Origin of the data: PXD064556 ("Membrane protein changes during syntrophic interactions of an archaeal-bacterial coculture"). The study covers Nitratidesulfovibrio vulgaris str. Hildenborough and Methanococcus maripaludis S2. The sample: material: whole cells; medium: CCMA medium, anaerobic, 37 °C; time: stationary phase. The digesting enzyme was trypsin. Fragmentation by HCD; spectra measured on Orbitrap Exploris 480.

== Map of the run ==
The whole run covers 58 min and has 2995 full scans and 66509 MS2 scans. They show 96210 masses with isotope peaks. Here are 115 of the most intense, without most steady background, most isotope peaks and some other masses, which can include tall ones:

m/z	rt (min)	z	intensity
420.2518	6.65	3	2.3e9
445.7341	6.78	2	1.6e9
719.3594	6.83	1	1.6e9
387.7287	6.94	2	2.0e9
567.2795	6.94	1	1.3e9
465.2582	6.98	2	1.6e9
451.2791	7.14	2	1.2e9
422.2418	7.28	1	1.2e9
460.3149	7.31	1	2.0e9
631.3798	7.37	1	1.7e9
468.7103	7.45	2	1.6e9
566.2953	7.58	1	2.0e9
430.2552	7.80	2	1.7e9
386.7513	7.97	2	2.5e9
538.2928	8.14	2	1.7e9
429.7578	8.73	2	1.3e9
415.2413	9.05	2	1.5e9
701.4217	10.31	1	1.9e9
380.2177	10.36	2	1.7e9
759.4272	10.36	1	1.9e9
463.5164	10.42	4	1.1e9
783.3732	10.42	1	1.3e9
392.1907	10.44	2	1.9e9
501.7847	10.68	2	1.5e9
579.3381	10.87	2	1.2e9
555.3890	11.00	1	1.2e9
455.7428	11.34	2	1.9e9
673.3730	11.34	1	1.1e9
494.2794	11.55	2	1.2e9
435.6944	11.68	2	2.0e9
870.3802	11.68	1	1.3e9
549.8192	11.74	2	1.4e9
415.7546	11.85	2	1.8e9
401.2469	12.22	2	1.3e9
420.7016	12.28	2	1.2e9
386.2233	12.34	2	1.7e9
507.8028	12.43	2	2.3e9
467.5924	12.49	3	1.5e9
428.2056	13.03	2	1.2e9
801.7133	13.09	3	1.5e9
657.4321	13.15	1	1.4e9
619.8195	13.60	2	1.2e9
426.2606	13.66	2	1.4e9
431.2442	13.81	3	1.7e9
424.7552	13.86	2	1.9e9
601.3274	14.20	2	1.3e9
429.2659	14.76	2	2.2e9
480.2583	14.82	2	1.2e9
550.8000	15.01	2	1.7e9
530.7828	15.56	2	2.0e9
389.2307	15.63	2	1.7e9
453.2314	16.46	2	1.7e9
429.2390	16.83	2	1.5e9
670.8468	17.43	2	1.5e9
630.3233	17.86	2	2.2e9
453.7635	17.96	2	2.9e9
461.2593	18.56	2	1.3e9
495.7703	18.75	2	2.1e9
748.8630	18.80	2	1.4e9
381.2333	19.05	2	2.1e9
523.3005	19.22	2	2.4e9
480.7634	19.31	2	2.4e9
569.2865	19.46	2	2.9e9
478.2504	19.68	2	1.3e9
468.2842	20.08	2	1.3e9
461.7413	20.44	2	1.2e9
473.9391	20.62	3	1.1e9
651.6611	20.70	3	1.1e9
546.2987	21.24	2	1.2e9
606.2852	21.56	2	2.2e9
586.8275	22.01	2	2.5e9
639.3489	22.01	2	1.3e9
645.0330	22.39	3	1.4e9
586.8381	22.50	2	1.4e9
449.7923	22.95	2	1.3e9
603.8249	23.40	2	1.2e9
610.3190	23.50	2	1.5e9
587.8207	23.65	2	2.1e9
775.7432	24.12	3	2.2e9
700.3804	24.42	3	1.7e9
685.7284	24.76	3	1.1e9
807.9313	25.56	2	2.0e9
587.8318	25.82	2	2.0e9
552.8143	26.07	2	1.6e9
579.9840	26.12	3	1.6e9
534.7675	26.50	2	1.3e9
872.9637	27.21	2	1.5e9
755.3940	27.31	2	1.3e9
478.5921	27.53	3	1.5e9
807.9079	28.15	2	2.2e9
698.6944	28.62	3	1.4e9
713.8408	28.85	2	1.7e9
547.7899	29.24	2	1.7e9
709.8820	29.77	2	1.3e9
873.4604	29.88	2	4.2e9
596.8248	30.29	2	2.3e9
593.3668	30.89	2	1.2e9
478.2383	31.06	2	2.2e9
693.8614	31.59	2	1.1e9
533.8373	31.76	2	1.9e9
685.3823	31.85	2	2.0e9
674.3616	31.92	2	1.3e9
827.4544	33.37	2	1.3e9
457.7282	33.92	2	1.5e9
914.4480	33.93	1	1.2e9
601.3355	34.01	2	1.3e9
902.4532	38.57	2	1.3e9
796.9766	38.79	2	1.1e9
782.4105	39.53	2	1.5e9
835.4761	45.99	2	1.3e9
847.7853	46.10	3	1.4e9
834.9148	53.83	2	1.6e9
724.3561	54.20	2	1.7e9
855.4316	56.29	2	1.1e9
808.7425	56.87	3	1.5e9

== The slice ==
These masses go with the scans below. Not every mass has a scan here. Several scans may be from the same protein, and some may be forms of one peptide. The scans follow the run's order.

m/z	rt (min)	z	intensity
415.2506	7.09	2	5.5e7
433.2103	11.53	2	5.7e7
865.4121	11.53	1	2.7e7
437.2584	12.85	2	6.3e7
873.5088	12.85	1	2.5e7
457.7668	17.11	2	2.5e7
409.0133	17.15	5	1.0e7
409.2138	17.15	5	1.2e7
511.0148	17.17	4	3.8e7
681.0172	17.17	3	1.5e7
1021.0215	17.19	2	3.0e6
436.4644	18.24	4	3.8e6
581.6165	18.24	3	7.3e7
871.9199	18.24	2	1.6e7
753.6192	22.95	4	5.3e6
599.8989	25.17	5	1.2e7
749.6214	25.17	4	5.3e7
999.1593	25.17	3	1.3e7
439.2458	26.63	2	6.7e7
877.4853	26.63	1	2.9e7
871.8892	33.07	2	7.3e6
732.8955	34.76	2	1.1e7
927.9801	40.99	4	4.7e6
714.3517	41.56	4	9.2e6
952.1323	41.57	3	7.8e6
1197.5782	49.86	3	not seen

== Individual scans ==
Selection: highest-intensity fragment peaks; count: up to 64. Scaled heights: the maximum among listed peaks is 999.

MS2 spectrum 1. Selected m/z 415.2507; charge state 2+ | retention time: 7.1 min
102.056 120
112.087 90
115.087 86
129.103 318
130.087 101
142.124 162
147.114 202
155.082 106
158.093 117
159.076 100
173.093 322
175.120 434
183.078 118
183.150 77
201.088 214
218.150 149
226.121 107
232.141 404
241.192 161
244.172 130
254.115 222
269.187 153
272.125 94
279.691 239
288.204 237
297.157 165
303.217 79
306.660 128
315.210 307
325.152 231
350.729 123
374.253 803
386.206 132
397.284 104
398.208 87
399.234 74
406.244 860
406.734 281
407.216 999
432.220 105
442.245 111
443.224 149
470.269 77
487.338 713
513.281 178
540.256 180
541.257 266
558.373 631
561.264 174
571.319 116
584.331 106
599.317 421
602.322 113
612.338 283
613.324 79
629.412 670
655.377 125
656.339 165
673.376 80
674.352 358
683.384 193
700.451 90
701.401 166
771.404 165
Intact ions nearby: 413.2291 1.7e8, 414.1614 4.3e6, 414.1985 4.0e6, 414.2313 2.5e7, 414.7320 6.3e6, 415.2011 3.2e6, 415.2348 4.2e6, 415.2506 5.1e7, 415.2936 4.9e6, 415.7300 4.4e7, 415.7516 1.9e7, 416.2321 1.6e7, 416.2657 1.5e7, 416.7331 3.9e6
Suggested sequence: EAAAIAKR (99%)
Assigned peaks:
175.120 → y1 +R
303.217 → y2 +K
374.253 → y3 +A
487.338 → y4 +I
244.172 → y4²⁺
558.373 → y5 +A
279.691 → y5²⁺
629.412 → y6 +A
315.210 → y6²⁺
700.451 → y7 +A
350.729 → y7²⁺
201.088 → b2 +EA
272.125 → b3 +A
655.377 → b7
158.093 → y1-NH3
183.078 → b2-H2O
254.115 → b3-H2O
325.152 → b4-H2O
102.056 → a1
173.093 → a2
406.244 → prec-H2O²⁺
406.734 → prec-NH3²⁺
112.087 → imm. R-NH3

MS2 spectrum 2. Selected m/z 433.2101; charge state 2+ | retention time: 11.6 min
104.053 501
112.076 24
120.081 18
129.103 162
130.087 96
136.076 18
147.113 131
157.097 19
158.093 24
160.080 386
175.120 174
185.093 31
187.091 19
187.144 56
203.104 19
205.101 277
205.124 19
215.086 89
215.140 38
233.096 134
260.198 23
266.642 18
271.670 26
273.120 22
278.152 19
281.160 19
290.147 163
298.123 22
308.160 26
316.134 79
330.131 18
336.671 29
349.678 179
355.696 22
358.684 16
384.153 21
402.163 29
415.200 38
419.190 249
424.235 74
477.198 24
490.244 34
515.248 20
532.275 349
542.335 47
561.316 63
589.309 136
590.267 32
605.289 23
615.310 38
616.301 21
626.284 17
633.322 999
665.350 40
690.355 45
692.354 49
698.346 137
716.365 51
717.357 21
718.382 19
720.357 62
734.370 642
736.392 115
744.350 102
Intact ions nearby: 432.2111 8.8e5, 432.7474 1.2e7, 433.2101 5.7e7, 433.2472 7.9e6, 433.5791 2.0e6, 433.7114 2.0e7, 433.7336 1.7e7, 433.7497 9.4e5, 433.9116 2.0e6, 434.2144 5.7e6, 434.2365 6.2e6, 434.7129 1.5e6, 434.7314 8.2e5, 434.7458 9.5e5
Suggested sequence: MTTLEDR (99%)
Assigned peaks:
175.120 → y1 +R
290.147 → y2 +D
419.190 → y3 +E
532.275 → y4 +L
266.642 → y4²⁺
633.322 → y5 +T
734.370 → y6 +T
233.096 → b2 +MT
158.093 → y1-NH3
273.120 → y2-NH3
402.163 → y3-NH3
515.248 → y4-NH3
615.310 → y5-H2O
616.301 → y5-NH3
308.160 → y5-H2O²⁺
716.365 → y6-H2O
358.684 → y6-H2O²⁺
215.086 → b2-H2O
316.134 → b3-H2O
205.101 → a2
185.093 → internal-TT-H2O
187.144 → internal-TL-CO
203.104 → internal-TT
215.140 → internal-TL
104.053 → imm. M

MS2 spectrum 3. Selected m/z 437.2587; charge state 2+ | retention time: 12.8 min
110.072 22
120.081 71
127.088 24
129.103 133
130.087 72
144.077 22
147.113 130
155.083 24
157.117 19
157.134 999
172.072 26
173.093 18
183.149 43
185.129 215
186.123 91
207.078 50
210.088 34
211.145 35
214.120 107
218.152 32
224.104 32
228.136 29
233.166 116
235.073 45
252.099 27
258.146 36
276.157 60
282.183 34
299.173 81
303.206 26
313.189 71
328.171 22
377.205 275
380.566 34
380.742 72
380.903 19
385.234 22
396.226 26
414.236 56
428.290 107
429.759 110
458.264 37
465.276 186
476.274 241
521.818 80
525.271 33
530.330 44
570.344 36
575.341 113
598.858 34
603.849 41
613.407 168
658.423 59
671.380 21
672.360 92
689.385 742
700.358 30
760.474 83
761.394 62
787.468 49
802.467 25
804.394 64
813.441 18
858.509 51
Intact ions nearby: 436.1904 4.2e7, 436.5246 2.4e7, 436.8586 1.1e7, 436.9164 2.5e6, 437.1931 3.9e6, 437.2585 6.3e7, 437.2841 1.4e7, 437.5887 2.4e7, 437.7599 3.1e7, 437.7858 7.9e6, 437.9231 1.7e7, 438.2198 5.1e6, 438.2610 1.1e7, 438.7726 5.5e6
Suggested sequence: AINVVTEK (99%)
Assigned peaks:
147.113 → y1 +K
276.157 → y2 +E
377.205 → y3 +T
476.274 → y4 +V
575.341 → y5 +V
689.385 → y6 +N
802.467 → y7 +I
185.129 → b2 +AI
299.173 → b3 +N
129.103 → y1-H2O
130.087 → y1-NH3
258.146 → y2-H2O
458.264 → y4-H2O
671.380 → y6-H2O
672.360 → y6-NH3
157.134 → a2
186.123 → internal-NV-CO
214.120 → internal-NV
228.136 → internal-IN
313.189 → internal-NVV
414.236 → internal-NVVT

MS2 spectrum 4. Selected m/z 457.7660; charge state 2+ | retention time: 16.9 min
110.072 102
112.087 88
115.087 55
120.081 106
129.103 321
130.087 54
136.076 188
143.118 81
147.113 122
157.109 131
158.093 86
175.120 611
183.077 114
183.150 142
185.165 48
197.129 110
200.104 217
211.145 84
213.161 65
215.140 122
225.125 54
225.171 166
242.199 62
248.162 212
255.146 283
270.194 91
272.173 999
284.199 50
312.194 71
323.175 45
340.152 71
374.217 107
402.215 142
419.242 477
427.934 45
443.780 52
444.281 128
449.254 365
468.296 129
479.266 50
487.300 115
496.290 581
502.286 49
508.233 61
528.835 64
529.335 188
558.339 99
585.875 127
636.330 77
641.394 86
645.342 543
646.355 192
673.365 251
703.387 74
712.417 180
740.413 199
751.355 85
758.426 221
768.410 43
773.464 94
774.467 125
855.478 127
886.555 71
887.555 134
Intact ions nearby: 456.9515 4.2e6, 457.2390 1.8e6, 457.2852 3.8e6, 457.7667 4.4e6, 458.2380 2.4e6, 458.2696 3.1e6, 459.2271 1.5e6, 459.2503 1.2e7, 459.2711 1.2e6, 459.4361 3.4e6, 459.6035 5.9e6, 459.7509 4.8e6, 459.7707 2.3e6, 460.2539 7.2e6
Suggested sequence: RIPEPFR (98%)
Assigned peaks:
175.120 → y1 +R
419.242 → y3 +PF
645.342 → y5 +PE
323.175 → y5²⁺
758.426 → y6 +I
270.194 → b2 +RI
496.290 → b4 +PE
740.413 → b6 +PF
157.109 → y1-H2O
158.093 → y1-NH3
402.215 → y3-NH3
479.266 → b4-NH3
242.199 → a2
468.296 → a4
712.417 → a6
449.254 → prec-NH3²⁺
112.087 → imm. R-NH3
120.081 → imm. F
Probably co-isolated: ELDALQAR/2 at m/z 458.25, with y3 374.217, y4 487.300, y5 558.339, y6 673.365

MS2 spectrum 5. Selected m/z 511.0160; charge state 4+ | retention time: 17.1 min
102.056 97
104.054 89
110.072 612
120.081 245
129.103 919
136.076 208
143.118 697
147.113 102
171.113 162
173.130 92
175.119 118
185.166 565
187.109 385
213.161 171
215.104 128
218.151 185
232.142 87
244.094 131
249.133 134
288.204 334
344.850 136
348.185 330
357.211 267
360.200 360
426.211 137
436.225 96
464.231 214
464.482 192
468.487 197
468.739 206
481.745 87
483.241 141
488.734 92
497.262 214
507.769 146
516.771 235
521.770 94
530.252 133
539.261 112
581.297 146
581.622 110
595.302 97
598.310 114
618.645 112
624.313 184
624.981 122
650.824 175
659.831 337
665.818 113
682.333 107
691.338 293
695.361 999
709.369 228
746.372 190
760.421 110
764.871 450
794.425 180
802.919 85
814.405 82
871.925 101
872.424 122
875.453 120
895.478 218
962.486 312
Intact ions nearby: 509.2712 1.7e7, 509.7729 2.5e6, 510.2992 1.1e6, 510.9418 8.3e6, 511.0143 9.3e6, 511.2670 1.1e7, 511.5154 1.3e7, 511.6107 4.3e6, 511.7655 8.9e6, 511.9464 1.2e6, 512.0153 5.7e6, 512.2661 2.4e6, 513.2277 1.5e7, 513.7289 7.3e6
Suggested sequence: AVKDVFGYEHTVPTHQGR (99%)
Assigned peaks:
175.119 → y1 +R
232.142 → y2 +G
360.200 → y3 +Q
497.262 → y4 +H
249.133 → y4²⁺
598.310 → y5 +T
695.361 → y6 +P
348.185 → y6²⁺
794.425 → y7 +V
895.478 → y8 +T
516.771 → y9²⁺ +H
344.850 → y9³⁺
581.297 → y10²⁺ +E
691.338 → y12²⁺ +GY
764.871 → y13²⁺ +F
814.405 → y14²⁺ +V
871.925 → y15²⁺ +D
581.622 → y15³⁺
468.487 → y16⁴⁺ +K
171.113 → b2 +AV
624.313 → b11²⁺
507.769 → y9-H2O²⁺
682.333 → y12-H2O²⁺
143.118 → a2
187.109 → internal-DV-CO
215.104 → internal-DV
102.056 → imm. E
110.072 → imm. H
120.081 → imm. F
136.076 → imm. Y
468.739 → y16⁴⁺+i
872.424 → y15²⁺+i

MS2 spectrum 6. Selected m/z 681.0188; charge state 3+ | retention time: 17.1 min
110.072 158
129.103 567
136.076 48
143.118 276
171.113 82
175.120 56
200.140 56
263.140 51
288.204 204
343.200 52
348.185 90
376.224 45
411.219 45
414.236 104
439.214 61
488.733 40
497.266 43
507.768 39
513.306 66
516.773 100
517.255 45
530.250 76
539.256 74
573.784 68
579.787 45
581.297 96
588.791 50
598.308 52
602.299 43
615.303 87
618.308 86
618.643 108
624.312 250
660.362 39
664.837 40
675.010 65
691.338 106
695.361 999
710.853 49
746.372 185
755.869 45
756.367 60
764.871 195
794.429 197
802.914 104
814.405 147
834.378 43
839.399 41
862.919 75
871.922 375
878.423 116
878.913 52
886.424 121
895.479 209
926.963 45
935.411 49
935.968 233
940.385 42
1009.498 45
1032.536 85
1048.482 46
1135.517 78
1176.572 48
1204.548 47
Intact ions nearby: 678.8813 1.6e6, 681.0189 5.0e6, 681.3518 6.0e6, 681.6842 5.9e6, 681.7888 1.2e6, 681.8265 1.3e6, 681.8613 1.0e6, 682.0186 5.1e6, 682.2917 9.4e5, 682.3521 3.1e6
Same neutral mass as scan 5, in a different charge state and at about the same time. Recurring here: that scan's y7, y8, y9²⁺, y10²⁺, y12²⁺, y13²⁺, y14²⁺ and y15²⁺.
Suggested sequence: AVKDVFGYEHTVPTHQGR (99%)
Assigned peaks:
175.120 → y1 +R
598.308 → y5
695.361 → y6 +P
348.185 → y6²⁺
794.429 → y7 +V
895.479 → y8 +T
1032.536 → y9 +H
516.773 → y9²⁺
581.297 → y10²⁺ +E
691.338 → y12²⁺ +GY
764.871 → y13²⁺ +F
814.405 → y14²⁺ +V
871.922 → y15²⁺ +D
935.968 → y16²⁺ +K
171.113 → b2 +AV
414.236 → b4 +KD
513.306 → b5 +V
1009.498 → b9
573.784 → b10²⁺ +H
624.312 → b11²⁺ +T
507.768 → y9-H2O²⁺
755.869 → y13-H2O²⁺
862.919 → y15-H2O²⁺
926.963 → y16-H2O²⁺
615.303 → b11-H2O²⁺
664.837 → b12-H2O²⁺
143.118 → a2
675.010 → prec-H2O³⁺
343.200 → internal-VKD
110.072 → imm. H
136.076 → imm. Y
756.367 → y13-H2O²⁺+i

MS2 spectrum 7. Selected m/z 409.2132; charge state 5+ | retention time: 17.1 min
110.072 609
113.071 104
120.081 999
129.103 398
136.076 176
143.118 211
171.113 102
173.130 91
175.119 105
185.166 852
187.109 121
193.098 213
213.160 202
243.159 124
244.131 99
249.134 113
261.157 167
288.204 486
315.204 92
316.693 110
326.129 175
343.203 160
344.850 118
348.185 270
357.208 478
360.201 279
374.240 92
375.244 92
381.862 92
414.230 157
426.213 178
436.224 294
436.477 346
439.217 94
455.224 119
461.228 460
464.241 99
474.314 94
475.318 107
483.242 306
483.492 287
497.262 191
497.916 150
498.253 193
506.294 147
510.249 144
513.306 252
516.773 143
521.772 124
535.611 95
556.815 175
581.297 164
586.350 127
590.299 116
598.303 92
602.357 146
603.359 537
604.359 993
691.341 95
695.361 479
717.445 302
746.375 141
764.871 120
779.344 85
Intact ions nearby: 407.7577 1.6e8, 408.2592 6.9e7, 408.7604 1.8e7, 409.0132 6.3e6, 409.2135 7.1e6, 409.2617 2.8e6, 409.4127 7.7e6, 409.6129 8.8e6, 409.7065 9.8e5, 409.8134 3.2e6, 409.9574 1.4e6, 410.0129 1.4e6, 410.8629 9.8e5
Suggested sequence: AVKDVFGYEHTVPTHQGR at M+1 (99%)
Assigned peaks:
175.119 → y1 +R
360.201 → y3 +QG
497.262 → y4 +H
249.134 → y4²⁺
598.303 → y5 +T
695.361 → y6 +P
348.185 → y6²⁺
516.773 → y9²⁺ +HTV
344.850 → y9³⁺
581.297 → y10²⁺ +E
691.341 → y12²⁺ +GY
461.228 → y12³⁺
764.871 → y13²⁺ +F
510.249 → y13³⁺
171.113 → b2 +AV
513.306 → b5 +KDV
143.118 → a2
110.072 → imm. H
120.081 → imm. F
136.076 → imm. Y

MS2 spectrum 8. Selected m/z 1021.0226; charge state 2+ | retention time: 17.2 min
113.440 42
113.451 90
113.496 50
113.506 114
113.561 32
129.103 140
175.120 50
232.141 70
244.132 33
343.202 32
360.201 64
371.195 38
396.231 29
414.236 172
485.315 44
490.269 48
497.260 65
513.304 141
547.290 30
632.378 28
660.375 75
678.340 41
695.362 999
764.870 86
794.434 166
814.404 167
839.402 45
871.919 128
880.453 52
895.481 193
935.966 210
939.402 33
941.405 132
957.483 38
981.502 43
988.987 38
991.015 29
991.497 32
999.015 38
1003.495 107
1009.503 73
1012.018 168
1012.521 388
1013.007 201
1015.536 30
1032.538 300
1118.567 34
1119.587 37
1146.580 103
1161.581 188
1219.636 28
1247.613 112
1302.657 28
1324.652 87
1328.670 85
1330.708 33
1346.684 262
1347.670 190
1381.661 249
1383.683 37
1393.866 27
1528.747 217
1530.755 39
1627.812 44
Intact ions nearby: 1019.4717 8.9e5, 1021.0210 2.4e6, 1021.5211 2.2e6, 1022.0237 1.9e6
The same neutral mass as scan 6, at another charge and at about the same time. Shared peaks include that scan's y6, y7, y8, y9, y13²⁺, y14²⁺, y15²⁺ and y16²⁺.
Suggested sequence: AVKDVFGYEHTVPTHQGR (99%)
Assigned peaks:
175.120 → y1 +R
232.141 → y2 +G
360.201 → y3 +Q
497.260 → y4 +H
695.362 → y6 +PT
794.434 → y7 +V
895.481 → y8 +T
1032.538 → y9 +H
1161.581 → y10 +E
1324.652 → y11 +Y
1381.661 → y12 +G
1528.747 → y13 +F
764.870 → y13²⁺
1627.812 → y14 +V
814.404 → y14²⁺
871.919 → y15²⁺ +D
935.966 → y16²⁺ +K
414.236 → b4
513.304 → b5 +V
660.375 → b6 +F
880.453 → b8 +GY
1009.503 → b9 +E
1247.613 → b11 +HT
1346.684 → b12 +V
678.340 → y6-NH3
396.231 → b4-H2O
991.497 → b9-H2O
1328.670 → b12-H2O
632.378 → a6
981.502 → a9
1012.018 → prec-H2O²⁺
244.132 → internal-KD
343.202 → internal-VKD
490.269 → internal-KDVF
1012.521 → prec-H2O²⁺+i

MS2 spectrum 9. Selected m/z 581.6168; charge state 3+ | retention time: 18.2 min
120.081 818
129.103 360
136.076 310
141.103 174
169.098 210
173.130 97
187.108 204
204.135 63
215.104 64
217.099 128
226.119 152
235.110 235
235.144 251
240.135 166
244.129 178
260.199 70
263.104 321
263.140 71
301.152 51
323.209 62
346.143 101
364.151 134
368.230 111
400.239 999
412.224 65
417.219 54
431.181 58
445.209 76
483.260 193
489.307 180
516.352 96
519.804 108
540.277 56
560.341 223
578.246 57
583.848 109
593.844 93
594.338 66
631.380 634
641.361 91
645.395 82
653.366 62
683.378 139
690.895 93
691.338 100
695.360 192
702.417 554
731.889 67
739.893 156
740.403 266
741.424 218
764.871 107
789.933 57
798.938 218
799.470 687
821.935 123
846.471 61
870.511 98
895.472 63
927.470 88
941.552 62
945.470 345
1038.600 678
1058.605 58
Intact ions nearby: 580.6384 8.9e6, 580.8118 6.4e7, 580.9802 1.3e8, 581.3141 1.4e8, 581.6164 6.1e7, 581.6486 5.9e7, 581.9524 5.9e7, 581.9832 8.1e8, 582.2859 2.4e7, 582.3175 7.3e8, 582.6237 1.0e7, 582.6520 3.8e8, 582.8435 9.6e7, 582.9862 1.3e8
Against scan 8, the neutral mass is about 298.20 Da lighter. The peaks in common include that scan's y6, y8 and y13²⁺. Shifted by that mass: scan 8's b5 to 215.104 (b2 here).
Suggested sequence: DVFGYEHTVPTHQGR (90%)
Assigned peaks:
695.360 → y6
895.472 → y8 +TV
691.338 → y12²⁺
764.871 → y13²⁺ +F
215.104 → b2 +DV
187.108 → a2
120.081 → imm. F
136.076 → imm. Y
Probably co-isolated: FDTVDKPAAPAAATQLK/3 at m/z 581.98, with y2 260.199, b2 263.104, b3 364.151, y4 489.307, y5 560.341, b5 578.246, y6 631.380, y7 702.417, y8 799.470, y9 870.511, b9 945.470, y11 1038.600

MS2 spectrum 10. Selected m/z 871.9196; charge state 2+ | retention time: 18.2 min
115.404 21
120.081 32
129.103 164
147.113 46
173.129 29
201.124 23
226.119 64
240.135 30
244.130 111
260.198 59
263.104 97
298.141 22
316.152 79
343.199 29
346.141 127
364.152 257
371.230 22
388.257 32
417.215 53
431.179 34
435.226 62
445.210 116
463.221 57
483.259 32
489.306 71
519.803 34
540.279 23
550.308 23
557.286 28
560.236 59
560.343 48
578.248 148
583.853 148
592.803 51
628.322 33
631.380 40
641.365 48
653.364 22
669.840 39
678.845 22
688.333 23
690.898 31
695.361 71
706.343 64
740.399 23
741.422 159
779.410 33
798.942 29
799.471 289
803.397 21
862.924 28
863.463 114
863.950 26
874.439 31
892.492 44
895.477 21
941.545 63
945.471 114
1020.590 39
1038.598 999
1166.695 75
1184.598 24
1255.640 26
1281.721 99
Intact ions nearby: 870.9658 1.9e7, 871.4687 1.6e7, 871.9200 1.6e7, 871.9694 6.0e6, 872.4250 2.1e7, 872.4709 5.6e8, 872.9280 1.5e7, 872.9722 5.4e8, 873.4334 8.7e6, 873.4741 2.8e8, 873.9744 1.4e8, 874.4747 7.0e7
Suggested sequence: DVFGYEHTVPTHQGR (60%)
Assigned peaks:
695.361 → y6
895.477 → y8 +TV
862.924 → prec-H2O²⁺
120.081 → imm. F
Probably co-isolated: FDTVDKPAAPAAATQLK/2 at m/z 872.47, with y1 147.113, y2 260.198, b2 263.104, b3 364.152, y3 388.257, b4 463.221, y4 489.306, y5 560.343, b5 578.248, y6 631.380, b6 706.343, y8 799.471, b7 803.397, y10 941.545, b9 945.471, y11 1038.598, y12 1166.695, b12 1184.598, y13 1281.721

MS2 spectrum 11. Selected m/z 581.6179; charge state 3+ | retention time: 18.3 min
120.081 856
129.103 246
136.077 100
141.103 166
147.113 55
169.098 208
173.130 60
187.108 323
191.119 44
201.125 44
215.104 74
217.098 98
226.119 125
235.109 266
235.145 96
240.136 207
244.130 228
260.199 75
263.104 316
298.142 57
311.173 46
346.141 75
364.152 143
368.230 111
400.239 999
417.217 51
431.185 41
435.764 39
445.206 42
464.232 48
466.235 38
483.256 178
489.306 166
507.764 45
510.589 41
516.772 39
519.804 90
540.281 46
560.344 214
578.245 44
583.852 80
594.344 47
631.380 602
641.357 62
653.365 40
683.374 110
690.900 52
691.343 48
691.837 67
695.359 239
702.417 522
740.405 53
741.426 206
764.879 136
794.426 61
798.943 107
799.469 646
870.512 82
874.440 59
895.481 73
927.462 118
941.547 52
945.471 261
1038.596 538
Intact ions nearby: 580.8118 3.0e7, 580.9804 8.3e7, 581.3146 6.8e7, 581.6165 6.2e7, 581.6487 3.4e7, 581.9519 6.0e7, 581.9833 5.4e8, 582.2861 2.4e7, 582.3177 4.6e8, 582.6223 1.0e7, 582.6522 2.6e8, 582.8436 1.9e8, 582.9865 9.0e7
The same precursor as scan 9 and at about the same time. The peaks in common include that scan's b2, y6, y8, y12²⁺ and y13²⁺.
Suggested sequence: DVFGYEHTVPTHQGR (90%)
Assigned peaks:
695.359 → y6
794.426 → y7 +V
895.481 → y8 +T
516.772 → y9²⁺ +H
691.343 → y12²⁺ +GYE
764.879 → y13²⁺ +F
215.104 → b2 +DV
507.764 → y9-H2O²⁺
187.108 → a2
120.081 → imm. F
136.077 → imm. Y
Probably co-isolated: FDTVDKPAAPAAATQLK/3 at m/z 581.98, with y1 147.113, y2 260.199, b2 263.104, b3 364.152, y4 489.306, y5 560.344, b5 578.245, y6 631.380, y7 702.417, y8 799.469, y9 870.512, b8 874.440, y10 941.547, b9 945.471, y11 1038.596

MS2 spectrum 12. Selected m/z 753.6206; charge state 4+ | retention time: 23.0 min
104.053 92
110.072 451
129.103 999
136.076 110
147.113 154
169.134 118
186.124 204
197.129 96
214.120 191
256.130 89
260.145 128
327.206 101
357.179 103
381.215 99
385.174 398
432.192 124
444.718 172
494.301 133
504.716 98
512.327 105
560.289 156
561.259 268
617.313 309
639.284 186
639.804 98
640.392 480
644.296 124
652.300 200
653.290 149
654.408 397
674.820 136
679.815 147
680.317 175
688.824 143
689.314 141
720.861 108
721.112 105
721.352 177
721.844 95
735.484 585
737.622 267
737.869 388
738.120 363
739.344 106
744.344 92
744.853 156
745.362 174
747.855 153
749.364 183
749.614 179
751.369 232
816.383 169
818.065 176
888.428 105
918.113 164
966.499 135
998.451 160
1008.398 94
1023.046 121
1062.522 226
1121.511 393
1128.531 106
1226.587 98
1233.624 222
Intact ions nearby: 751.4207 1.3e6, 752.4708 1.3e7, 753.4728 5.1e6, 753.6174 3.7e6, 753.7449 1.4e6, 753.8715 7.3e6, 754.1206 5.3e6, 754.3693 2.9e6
Suggested sequence: MKGDKPVFISNYHFDTTAAHVEM[Oxidation]TGAK (90%)
Assigned peaks:
147.113 → y1 +K
652.300 → y6
751.369 → y7 +V
888.428 → y8 +H
444.718 → y8²⁺
747.855 → y14²⁺
816.383 → y15²⁺ +H
998.451 → y18²⁺ +SNY
1128.531 → y20²⁺ +FI
1226.587 → y22²⁺ +PV
818.065 → y22³⁺
918.113 → y25³⁺ +GDK
720.861 → y26⁴⁺ +K
260.145 → b2 +MK
432.192 → b4 +GD
560.289 → b5 +K
1062.522 → b19²⁺
129.103 → y1-H2O
966.499 → y10-CH4SO
739.344 → y14-NH3²⁺
737.622 → prec-CH4SO⁴⁺
749.364 → prec-NH3⁴⁺
104.053 → imm. M
110.072 → imm. H
136.076 → imm. Y
721.112 → y26⁴⁺+i
737.869 → prec-CH4SO⁴⁺+i
738.120 → prec-CH4SO⁴⁺+2i
749.614 → prec-NH3⁴⁺+i

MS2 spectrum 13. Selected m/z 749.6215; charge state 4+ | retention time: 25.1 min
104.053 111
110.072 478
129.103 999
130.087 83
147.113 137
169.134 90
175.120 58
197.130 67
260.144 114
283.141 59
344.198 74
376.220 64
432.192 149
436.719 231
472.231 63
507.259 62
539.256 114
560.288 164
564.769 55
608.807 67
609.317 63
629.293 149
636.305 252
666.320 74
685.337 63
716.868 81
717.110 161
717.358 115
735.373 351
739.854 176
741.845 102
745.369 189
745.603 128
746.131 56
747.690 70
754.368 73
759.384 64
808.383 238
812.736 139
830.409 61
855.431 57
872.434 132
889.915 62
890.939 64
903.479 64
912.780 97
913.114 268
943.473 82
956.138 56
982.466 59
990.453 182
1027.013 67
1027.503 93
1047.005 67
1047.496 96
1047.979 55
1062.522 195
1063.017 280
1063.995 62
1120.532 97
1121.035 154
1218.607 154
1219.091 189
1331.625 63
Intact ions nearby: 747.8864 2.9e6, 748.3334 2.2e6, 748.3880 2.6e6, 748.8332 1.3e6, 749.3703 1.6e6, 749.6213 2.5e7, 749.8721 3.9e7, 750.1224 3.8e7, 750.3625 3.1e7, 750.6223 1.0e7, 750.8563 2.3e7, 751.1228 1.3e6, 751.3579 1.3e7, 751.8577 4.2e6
Relative to scan 12, this peptide measures about 16.00 Da lighter. Recurring here: scan 12's b2, b4, b5, b19²⁺ and y1. Moved by the same mass, divided by the ion's charge: that scan's y6 to 636.305, y7 to 735.373, y8 to 872.434, y8²⁺ to 436.719, y14²⁺ to 739.854.
Suggested sequence: MKGDKPVFISNYHFDTTAAHVEMTGAK (99%)
Assigned peaks:
147.113 → y1 +K
376.220 → y4 +TGA
507.259 → y5 +M
636.305 → y6 +E
735.373 → y7 +V
872.434 → y8 +H
436.719 → y8²⁺
943.473 → y9 +A
608.807 → y12²⁺ +TTA
1331.625 → y13 +D
666.320 → y13²⁺
739.854 → y14²⁺ +F
808.383 → y15²⁺ +H
539.256 → y15³⁺
889.915 → y16²⁺ +Y
990.453 → y18²⁺ +SN
1047.005 → y19²⁺ +I
1120.532 → y20²⁺ +F
812.736 → y22³⁺ +PV
855.431 → y23³⁺ +K
912.780 → y25³⁺ +GD
260.144 → b2 +MK
432.192 → b4 +GD
560.288 → b5 +K
903.479 → b8 +PVF
609.317 → b11²⁺ +ISN
759.384 → b13²⁺ +YH
1062.522 → b19²⁺
754.368 → b20³⁺ +H
830.409 → b22³⁺ +VE
129.103 → y1-H2O
130.087 → y1-NH3
717.358 → y7-H2O
982.466 → b17-H2O²⁺
745.369 → prec-NH3⁴⁺
169.134 → internal-PV-CO
197.130 → internal-PV
344.198 → internal-PVF
104.053 → imm. M
110.072 → imm. H
913.114 → y25³⁺+i
1063.017 → b19²⁺+i
1121.035 → y20²⁺+i

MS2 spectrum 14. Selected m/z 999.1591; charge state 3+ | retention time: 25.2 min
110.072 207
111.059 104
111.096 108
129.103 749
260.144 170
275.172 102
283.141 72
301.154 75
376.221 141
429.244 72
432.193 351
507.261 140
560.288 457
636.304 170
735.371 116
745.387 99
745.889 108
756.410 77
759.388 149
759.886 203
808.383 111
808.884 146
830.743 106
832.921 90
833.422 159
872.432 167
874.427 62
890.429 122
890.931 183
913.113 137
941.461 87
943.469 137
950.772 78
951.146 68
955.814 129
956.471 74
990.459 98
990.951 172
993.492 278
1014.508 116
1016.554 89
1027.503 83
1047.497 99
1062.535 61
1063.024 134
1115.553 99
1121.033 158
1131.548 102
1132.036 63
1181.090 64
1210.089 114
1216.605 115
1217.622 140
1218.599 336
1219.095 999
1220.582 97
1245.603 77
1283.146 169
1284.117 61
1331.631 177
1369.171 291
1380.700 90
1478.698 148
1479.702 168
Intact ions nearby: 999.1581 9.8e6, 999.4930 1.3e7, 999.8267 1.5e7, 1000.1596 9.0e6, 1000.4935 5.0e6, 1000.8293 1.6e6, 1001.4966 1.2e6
The same neutral mass as scan 13, at another charge and at about the same time. Recurring here: scan 13's y5, y6, y7, y8, y9, y13, y15²⁺ and y18²⁺.
Suggested sequence: MKGDKPVFISNYHFDTTAAHVEMTGAK (99%)
Assigned peaks:
275.172 → y3 +GAK
376.221 → y4 +T
507.261 → y5 +M
636.304 → y6 +E
735.371 → y7 +V
872.432 → y8 +H
943.469 → y9 +A
1014.508 → y10 +A
1115.553 → y11 +T
1216.605 → y12 +T
1331.631 → y13 +D
1478.698 → y14 +F
808.383 → y15²⁺ +H
990.459 → y18²⁺ +SNY
1218.599 → y22²⁺
260.144 → b2 +MK
432.193 → b4 +GD
560.288 → b5 +K
756.410 → b7 +PV
1016.554 → b9 +FI
1380.700 → b12 +SNY
759.388 → b13²⁺ +H
832.921 → b14²⁺ +F
890.429 → b15²⁺ +D
129.103 → y1-H2O
301.154 → internal-KGD
429.244 → internal-KGDK
110.072 → imm. H
759.886 → b13²⁺+i
808.884 → y15²⁺+i
833.422 → b14²⁺+i
890.931 → b15²⁺+i
1479.702 → y14+i

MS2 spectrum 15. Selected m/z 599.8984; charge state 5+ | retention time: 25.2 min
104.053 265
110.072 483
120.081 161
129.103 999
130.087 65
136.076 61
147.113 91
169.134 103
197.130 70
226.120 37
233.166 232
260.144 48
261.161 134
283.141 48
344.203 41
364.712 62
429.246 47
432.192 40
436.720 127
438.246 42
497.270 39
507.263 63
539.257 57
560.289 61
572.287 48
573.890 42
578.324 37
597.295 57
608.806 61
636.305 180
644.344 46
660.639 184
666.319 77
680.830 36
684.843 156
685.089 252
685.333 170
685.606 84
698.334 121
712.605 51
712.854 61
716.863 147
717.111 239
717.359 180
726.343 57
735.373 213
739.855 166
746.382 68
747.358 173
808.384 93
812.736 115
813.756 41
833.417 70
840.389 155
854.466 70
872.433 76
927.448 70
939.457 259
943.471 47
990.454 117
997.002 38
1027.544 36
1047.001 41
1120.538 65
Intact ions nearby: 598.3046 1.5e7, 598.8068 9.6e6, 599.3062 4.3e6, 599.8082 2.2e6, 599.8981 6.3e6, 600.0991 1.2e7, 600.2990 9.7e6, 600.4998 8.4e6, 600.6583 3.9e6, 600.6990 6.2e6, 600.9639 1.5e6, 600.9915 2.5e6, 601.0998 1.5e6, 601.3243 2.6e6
Same neutral mass as scan 14, at another charge and at about the same time. Recurring here: scan 14's b5, y5, y6, y7, y8, y9, y15²⁺ and y18²⁺.
Suggested sequence: MKGDKPVFISNYHFDTTAAHVEMTGAK (99%)
Assigned peaks:
147.113 → y1 +K
507.263 → y5
636.305 → y6 +E
735.373 → y7 +V
872.433 → y8 +H
436.720 → y8²⁺
943.471 → y9 +A
608.806 → y12²⁺ +TTA
666.319 → y13²⁺ +D
739.855 → y14²⁺ +F
808.384 → y15²⁺ +H
539.257 → y15³⁺
990.454 → y18²⁺ +SNY
660.639 → y18³⁺
1047.001 → y19²⁺ +I
698.334 → y19³⁺
1120.538 → y20²⁺ +F
747.358 → y20³⁺
812.736 → y22³⁺ +PV
260.144 → b2 +MK
432.192 → b4 +GD
560.289 → b5 +K
129.103 → y1-H2O
130.087 → y1-NH3
717.359 → y7-H2O
169.134 → internal-PV-CO
197.130 → internal-PV
233.166 → internal-FI-CO
261.161 → internal-FI
429.246 → internal-KGDK
104.053 → imm. M
110.072 → imm. H
120.081 → imm. F
136.076 → imm. Y

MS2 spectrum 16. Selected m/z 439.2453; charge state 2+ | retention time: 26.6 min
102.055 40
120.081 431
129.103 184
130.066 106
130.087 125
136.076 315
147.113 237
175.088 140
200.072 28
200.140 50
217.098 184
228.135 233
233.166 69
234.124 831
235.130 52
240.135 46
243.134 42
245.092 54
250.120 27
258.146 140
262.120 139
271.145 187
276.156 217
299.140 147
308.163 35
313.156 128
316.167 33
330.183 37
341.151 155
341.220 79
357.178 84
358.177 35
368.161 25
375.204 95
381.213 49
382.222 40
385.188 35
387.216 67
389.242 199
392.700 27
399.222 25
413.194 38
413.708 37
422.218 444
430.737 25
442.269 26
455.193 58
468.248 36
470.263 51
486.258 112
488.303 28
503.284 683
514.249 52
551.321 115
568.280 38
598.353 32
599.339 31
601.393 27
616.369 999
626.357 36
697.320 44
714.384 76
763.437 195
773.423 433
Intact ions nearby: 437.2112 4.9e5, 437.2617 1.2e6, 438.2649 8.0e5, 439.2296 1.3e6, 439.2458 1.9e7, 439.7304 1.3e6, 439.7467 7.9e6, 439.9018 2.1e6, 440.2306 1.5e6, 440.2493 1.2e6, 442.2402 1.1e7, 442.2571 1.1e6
Suggested sequence: NFLNLEK (99%)
Assigned peaks:
147.113 → y1 +K
276.156 → y2 +E
389.242 → y3 +L
503.284 → y4 +N
616.369 → y5 +L
763.437 → y6 +F
382.222 → y6²⁺
262.120 → b2 +NF
375.204 → b3 +L
129.103 → y1-H2O
130.087 → y1-NH3
258.146 → y2-H2O
486.258 → y4-NH3
598.353 → y5-H2O
599.339 → y5-NH3
245.092 → b2-NH3
358.177 → b3-NH3
234.124 → a2
200.140 → internal-LN-CO
228.135 → internal-LN
243.134 → internal-LE
341.220 → internal-LNL
357.178 → internal-NLE
470.263 → internal-LNLE
102.055 → imm. E
120.081 → imm. F
235.130 → a2+i

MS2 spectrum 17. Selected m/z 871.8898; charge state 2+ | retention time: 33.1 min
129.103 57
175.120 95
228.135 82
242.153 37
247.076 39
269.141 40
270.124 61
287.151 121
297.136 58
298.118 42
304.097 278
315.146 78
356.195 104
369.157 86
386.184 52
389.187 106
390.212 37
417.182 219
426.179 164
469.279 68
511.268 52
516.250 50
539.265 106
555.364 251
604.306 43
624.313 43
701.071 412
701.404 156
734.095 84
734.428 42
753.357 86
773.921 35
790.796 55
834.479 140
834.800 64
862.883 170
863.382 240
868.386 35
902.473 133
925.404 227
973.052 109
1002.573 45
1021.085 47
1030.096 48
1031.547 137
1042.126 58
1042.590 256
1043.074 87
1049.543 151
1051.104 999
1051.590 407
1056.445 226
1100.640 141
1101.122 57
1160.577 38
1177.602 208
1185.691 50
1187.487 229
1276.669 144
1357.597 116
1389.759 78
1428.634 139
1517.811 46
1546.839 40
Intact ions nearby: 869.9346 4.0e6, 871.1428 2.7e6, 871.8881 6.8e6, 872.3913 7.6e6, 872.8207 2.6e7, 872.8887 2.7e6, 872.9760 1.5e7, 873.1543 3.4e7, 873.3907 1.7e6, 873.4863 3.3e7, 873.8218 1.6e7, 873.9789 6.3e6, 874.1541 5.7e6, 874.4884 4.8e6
Suggested sequence: QWAGLMMGDEAYAGSR (99%)
Assigned peaks:
175.120 → y1 +R
390.212 → y4 +AGS
624.313 → y6 +AY
753.357 → y7 +E
868.386 → y8 +D
925.404 → y9 +G
1056.445 → y10 +M
1187.487 → y11 +M
1357.597 → y13 +GL
1428.634 → y14 +A
315.146 → b2 +QW
386.184 → b3 +A
297.136 → b2-H2O
298.118 → b2-NH3
369.157 → b3-NH3
426.179 → b4-NH3
539.265 → b5-NH3
287.151 → a2
862.883 → prec-H2O²⁺
863.382 → prec-NH3²⁺
242.153 → internal-AGL
Probably co-isolated: DMGLVPGAEVEVVGRAPLRDPVALR/3 at m/z 872.82, with b2 247.076, b3 304.097, b4 417.182, b5 516.250, y5 555.364

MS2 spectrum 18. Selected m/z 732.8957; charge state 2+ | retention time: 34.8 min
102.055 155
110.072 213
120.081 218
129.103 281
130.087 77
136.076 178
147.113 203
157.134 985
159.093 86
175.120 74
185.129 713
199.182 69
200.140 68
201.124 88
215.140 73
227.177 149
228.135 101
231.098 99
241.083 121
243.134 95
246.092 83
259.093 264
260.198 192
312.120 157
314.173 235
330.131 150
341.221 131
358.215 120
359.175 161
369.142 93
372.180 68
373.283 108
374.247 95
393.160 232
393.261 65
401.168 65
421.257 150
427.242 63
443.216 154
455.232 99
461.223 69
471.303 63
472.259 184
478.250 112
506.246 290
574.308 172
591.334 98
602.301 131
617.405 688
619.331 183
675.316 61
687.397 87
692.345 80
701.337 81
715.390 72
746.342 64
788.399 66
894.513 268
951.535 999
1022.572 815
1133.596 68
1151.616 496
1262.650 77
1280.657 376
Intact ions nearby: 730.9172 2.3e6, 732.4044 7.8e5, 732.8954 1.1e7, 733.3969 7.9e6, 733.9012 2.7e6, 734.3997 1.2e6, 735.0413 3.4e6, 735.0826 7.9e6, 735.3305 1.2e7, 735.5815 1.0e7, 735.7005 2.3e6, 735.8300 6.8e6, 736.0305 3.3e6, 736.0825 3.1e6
Suggested sequence: ALEEAGYNPFLLK (99%)
Assigned peaks:
147.113 → y1 +K
260.198 → y2 +L
373.283 → y3 +L
617.405 → y5 +PF
894.513 → y7 +YN
951.535 → y8 +G
1022.572 → y9 +A
1151.616 → y10 +E
1280.657 → y11 +E
185.129 → b2 +AL
314.173 → b3 +E
443.216 → b4 +E
129.103 → y1-H2O
130.087 → y1-NH3
1133.596 → y10-H2O
1262.650 → y11-H2O
157.134 → a2
199.182 → internal-LL-CO
215.140 → internal-LE-CO
227.177 → internal-LL
231.098 → internal-EE-CO
241.083 → internal-EE-H2O
243.134 → internal-LE
259.093 → internal-EE
312.120 → internal-EEA-H2O
330.131 → internal-EEA
358.215 → internal-PFL
359.175 → internal-NPF
372.180 → internal-LEE
374.247 → internal-FLL
472.259 → internal-NPFL
102.055 → imm. E
120.081 → imm. F
136.076 → imm. Y

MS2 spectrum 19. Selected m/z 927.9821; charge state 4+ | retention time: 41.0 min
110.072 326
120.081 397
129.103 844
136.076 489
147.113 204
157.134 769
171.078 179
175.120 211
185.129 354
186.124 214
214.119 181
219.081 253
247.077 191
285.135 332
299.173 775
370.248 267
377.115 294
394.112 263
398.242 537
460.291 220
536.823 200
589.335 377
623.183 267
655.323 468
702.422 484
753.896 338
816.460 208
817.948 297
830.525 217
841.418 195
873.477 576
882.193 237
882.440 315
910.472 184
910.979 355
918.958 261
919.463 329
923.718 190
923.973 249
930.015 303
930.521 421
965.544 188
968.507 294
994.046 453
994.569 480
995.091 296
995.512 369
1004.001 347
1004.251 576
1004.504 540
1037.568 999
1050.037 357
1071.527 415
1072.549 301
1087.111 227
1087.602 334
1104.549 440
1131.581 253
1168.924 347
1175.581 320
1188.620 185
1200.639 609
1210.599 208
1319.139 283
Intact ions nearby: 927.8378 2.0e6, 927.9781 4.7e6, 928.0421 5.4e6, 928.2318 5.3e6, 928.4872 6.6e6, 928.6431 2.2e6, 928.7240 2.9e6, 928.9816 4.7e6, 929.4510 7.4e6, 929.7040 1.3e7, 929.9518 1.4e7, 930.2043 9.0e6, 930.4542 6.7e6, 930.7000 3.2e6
Suggested sequence: AINVVTEKAFDTGTYYDWKGDFDLEKLEATIR (90%)
Assigned peaks:
175.120 → y1 +R
460.291 → y4 +ATI
589.335 → y5 +E
702.422 → y6 +L
830.525 → y7 +K
536.823 → y9²⁺ +LE
753.896 → y13²⁺
817.948 → y14²⁺ +K
910.979 → y15²⁺ +W
968.507 → y16²⁺ +D
1050.037 → y17²⁺ +Y
1210.599 → y20²⁺ +GTY
1071.527 → y27³⁺
1104.549 → y28³⁺ +V
1175.581 → y30³⁺ +NV
185.129 → b2 +AI
299.173 → b3 +N
398.242 → b4 +V
186.124 → y3-H2O²⁺
157.134 → a2
370.248 → a4
923.718 → prec-NH3⁴⁺
120.081 → imm. F
136.076 → imm. Y
923.973 → prec-NH3⁴⁺+i

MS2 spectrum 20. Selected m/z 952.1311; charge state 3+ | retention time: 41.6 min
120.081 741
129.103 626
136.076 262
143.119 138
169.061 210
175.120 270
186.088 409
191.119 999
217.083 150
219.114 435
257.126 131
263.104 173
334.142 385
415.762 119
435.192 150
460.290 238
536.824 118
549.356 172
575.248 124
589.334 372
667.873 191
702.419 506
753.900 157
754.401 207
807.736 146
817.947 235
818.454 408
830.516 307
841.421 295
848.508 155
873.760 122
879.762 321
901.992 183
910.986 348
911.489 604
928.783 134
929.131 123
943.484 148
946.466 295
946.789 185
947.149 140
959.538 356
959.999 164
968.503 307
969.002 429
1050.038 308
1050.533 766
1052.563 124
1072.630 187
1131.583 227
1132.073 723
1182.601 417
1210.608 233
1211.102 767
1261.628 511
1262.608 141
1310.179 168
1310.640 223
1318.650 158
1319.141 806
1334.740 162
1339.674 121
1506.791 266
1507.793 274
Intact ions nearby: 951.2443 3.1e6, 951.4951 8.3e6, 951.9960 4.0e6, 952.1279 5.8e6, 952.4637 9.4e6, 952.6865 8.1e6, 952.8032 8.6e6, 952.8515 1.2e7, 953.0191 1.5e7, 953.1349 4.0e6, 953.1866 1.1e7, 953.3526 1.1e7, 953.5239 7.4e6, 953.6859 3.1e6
Compared with scan 19, the neutral mass is about 854.53 Da lighter. Recurring here: scan 19's y7, y9²⁺, y13²⁺, y14²⁺, y15²⁺, y16²⁺, y17²⁺ and y20²⁺.
Suggested sequence: AFDTGTYYDWKGDFDLEKLEATIR (99%)
Assigned peaks:
175.120 → y1 +R
460.290 → y4 +ATI
589.334 → y5 +E
702.419 → y6 +L
830.516 → y7 +K
415.762 → y7²⁺
536.824 → y9²⁺ +LE
1334.740 → y11 +FD
667.873 → y11²⁺
1506.791 → y13 +GD
753.900 → y13²⁺
817.947 → y14²⁺ +K
910.986 → y15²⁺ +W
968.503 → y16²⁺ +D
1050.038 → y17²⁺ +Y
1210.608 → y20²⁺ +GTY
1318.650 → y22²⁺ +DT
219.114 → b2 +AF
334.142 → b3 +D
435.192 → b4 +T
575.248 → b6-H2O
191.119 → a2
217.083 → internal-DT
263.104 → internal-FD
120.081 → imm. F
136.076 → imm. Y
754.401 → y13²⁺+i
818.454 → y14²⁺+i
911.489 → y15²⁺+i
969.002 → y16²⁺+i
1050.533 → y17²⁺+i
1507.793 → y13+i

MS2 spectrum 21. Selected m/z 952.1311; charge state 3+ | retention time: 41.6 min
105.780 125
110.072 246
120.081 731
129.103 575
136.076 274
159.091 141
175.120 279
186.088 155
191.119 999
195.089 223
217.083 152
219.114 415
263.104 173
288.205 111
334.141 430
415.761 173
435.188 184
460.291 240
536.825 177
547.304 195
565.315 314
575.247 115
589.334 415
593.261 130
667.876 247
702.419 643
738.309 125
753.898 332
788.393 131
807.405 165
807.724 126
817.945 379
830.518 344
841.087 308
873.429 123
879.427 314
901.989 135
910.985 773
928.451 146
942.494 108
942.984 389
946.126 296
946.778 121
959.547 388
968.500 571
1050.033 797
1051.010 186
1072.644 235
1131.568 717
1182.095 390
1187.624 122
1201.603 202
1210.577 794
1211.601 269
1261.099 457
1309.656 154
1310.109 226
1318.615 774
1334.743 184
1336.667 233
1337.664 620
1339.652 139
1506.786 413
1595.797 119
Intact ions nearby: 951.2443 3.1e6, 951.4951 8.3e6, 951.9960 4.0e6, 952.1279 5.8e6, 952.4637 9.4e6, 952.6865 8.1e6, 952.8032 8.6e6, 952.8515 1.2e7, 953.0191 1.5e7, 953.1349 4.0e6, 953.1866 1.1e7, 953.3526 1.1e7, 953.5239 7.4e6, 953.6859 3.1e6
The same precursor as scan 20 and at about the same time. The peaks in common include scan 20's y11, y11²⁺, y13, y13²⁺, y14²⁺, y15²⁺, y16²⁺ and y17²⁺.
Suggested sequence: AFDTGTYYDWKGDFDLEKLEATIR (99%)
Assigned peaks:
175.120 → y1 +R
288.205 → y2 +I
460.291 → y4 +AT
589.334 → y5 +E
702.419 → y6 +L
830.518 → y7 +K
415.761 → y7²⁺
1072.644 → y9 +LE
536.825 → y9²⁺
1334.743 → y11 +FD
667.876 → y11²⁺
1506.786 → y13 +GD
753.898 → y13²⁺
817.945 → y14²⁺ +K
910.985 → y15²⁺ +W
968.500 → y16²⁺ +D
1050.033 → y17²⁺ +Y
1131.568 → y18²⁺ +Y
1182.095 → y19²⁺ +T
841.087 → y21³⁺ +TG
879.427 → y22³⁺ +D
928.451 → y23³⁺ +F
219.114 → b2 +AF
334.141 → b3 +D
435.188 → b4 +T
593.261 → b6 +GT
901.989 → y15-H2O²⁺
1201.603 → y20-H2O²⁺
575.247 → b6-H2O
738.309 → b7-H2O
191.119 → a2
946.126 → prec-H2O³⁺
217.083 → internal-DT
263.104 → internal-FD
120.081 → imm. F
136.076 → imm. Y
159.091 → imm. W

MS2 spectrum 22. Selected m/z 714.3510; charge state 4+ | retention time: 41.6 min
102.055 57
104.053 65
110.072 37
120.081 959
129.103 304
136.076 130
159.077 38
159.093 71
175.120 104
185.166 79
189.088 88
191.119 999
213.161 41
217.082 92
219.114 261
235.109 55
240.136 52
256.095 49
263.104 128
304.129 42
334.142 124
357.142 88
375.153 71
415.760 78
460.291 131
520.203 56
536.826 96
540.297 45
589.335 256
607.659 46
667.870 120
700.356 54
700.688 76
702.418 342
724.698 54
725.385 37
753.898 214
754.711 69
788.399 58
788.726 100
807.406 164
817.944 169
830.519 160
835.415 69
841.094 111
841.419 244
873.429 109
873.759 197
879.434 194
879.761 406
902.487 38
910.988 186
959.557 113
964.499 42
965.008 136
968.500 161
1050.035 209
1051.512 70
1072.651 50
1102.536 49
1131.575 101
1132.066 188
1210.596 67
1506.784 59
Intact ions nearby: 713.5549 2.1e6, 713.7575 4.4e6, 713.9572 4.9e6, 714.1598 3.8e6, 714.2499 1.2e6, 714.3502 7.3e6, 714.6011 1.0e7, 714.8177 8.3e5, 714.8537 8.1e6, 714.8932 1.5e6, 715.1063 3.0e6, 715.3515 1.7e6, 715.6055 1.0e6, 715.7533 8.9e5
Same neutral mass as scan 20, in a different charge state and at about the same time. Shared peaks include that scan's y11²⁺, y13, y13²⁺, y14²⁺, y15²⁺, y16²⁺, y17²⁺ and y20²⁺.
Suggested sequence: AFDTGTYYDWKGDFDLEKLEATIR (99%)
Assigned peaks:
175.120 → y1 +R
460.291 → y4 +ATI
589.335 → y5 +E
702.418 → y6 +L
830.519 → y7 +K
415.760 → y7²⁺
959.557 → y8 +E
1072.651 → y9 +L
536.826 → y9²⁺
667.870 → y11²⁺ +FD
725.385 → y12²⁺ +D
1506.784 → y13 +G
753.898 → y13²⁺
817.944 → y14²⁺ +K
910.988 → y15²⁺ +W
607.659 → y15³⁺
968.500 → y16²⁺ +D
1050.035 → y17²⁺ +Y
700.356 → y17³⁺
1131.575 → y18²⁺ +Y
754.711 → y18³⁺
788.399 → y19³⁺ +T
1210.596 → y20²⁺ +G
807.406 → y20³⁺
841.094 → y21³⁺ +T
879.434 → y22³⁺ +D
219.114 → b2 +AF
334.142 → b3 +D
191.119 → a2
159.077 → internal-TG
189.088 → internal-DT-CO
217.082 → internal-DT
235.109 → internal-FD-CO
263.104 → internal-FD
375.153 → internal-DTGT
102.055 → imm. E
120.081 → imm. F
136.076 → imm. Y
159.093 → imm. W
700.688 → y17³⁺+i
879.761 → y22³⁺+i

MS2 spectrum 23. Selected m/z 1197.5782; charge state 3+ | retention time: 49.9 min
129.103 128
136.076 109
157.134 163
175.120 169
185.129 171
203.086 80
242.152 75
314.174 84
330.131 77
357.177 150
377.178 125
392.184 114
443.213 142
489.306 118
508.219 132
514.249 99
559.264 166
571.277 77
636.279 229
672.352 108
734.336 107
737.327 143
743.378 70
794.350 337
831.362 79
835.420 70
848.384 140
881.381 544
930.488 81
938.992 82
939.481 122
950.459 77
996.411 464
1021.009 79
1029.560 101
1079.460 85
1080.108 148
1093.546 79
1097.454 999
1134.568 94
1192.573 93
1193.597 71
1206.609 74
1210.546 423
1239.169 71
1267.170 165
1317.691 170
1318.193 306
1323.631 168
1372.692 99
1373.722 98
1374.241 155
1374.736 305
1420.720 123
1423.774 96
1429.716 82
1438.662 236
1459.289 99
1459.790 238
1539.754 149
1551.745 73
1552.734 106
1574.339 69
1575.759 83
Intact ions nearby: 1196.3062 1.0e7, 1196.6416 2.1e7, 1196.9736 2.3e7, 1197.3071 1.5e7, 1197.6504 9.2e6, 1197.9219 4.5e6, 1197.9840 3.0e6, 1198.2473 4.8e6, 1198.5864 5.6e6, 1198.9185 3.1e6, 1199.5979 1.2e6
Compared with scan 18, the neutral mass is about 2125.94 Da heavier. Shared peaks include scan 18's b2, b3 and b4.
Suggested sequence: ALEEAGYNPFLLKSEDVYIDLLTDSGTGAMSDR (90%)
Assigned peaks:
175.120 → y1 +R
377.178 → y3 +SD
508.219 → y4 +M
636.279 → y6 +GA
737.327 → y7 +T
794.350 → y8 +G
881.381 → y9 +S
996.411 → y10 +D
1097.454 → y11 +T
1210.546 → y12 +L
1323.631 → y13 +L
1438.662 → y14 +D
1551.745 → y15 +I
1193.597 → y22²⁺
185.129 → b2 +AL
314.174 → b3 +E
443.213 → b4 +E
514.249 → b5 +A
571.277 → b6 +G
734.336 → b7 +Y
848.384 → b8 +N
1134.568 → b20²⁺
1079.460 → y11-H2O
831.362 → b8-NH3
1429.716 → b13-NH3
157.134 → a2
203.086 → internal-AM
330.131 → internal-EEA
392.184 → internal-YID
136.076 → imm. Y

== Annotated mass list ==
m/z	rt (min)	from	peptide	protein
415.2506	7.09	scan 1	EAAAIAKR	tnaA
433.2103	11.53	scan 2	MTTLEDR	tnaA
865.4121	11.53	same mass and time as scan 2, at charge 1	MTTLEDR	tnaA
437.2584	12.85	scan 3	AINVVTEK	tnaA
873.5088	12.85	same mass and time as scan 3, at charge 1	AINVVTEK	tnaA
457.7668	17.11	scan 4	RIPEPFR	tnaA
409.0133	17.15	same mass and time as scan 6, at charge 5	AVKDVFGYEHTVPTHQGR	tnaA
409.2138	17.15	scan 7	AVKDVFGYEHTVPTHQGR at M+1	tnaA
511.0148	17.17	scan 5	AVKDVFGYEHTVPTHQGR	tnaA
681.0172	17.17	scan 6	AVKDVFGYEHTVPTHQGR	tnaA
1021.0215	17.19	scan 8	AVKDVFGYEHTVPTHQGR	tnaA
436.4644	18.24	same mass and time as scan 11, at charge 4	DVFGYEHTVPTHQGR	tnaA
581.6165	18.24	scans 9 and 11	DVFGYEHTVPTHQGR	tnaA
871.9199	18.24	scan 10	DVFGYEHTVPTHQGR (uncertain)	tnaA, if the peptide is right
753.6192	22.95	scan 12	MKGDKPVFISNYHFDTTAAHVEM[Oxidation]TGAK	tnaA
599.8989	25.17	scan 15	MKGDKPVFISNYHFDTTAAHVEMTGAK	tnaA
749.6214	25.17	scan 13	MKGDKPVFISNYHFDTTAAHVEMTGAK	tnaA
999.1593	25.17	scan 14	MKGDKPVFISNYHFDTTAAHVEMTGAK	tnaA
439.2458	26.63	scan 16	NFLNLEK	tnaA
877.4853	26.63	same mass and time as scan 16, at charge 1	NFLNLEK	tnaA
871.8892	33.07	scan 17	QWAGLMMGDEAYAGSR	tnaA
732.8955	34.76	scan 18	ALEEAGYNPFLLK	tnaA
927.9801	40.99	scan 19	AINVVTEKAFDTGTYYDWKGDFDLEKLEATIR	tnaA
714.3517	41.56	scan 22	AFDTGTYYDWKGDFDLEKLEATIR	tnaA
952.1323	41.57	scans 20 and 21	AFDTGTYYDWKGDFDLEKLEATIR	tnaA
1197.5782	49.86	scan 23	ALEEAGYNPFLLKSEDVYIDLLTDSGTGAMSDR	tnaA

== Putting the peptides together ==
- Scans 1, 2, 3, 4, 5, 6, 7, 8, 9, 11, 12, 13, 14, 15, 16, 17, 18, 19, 20, 21, 22 and 23: 13 peptides of Tryptophanase (tnaA, Q729Z3, Nitratidesulfovibrio vulgaris). These scans cover residues 3-9, 18-24, 27-100, 114-172 and 203-210 of its 462 residues. Scan 10 may belong here too.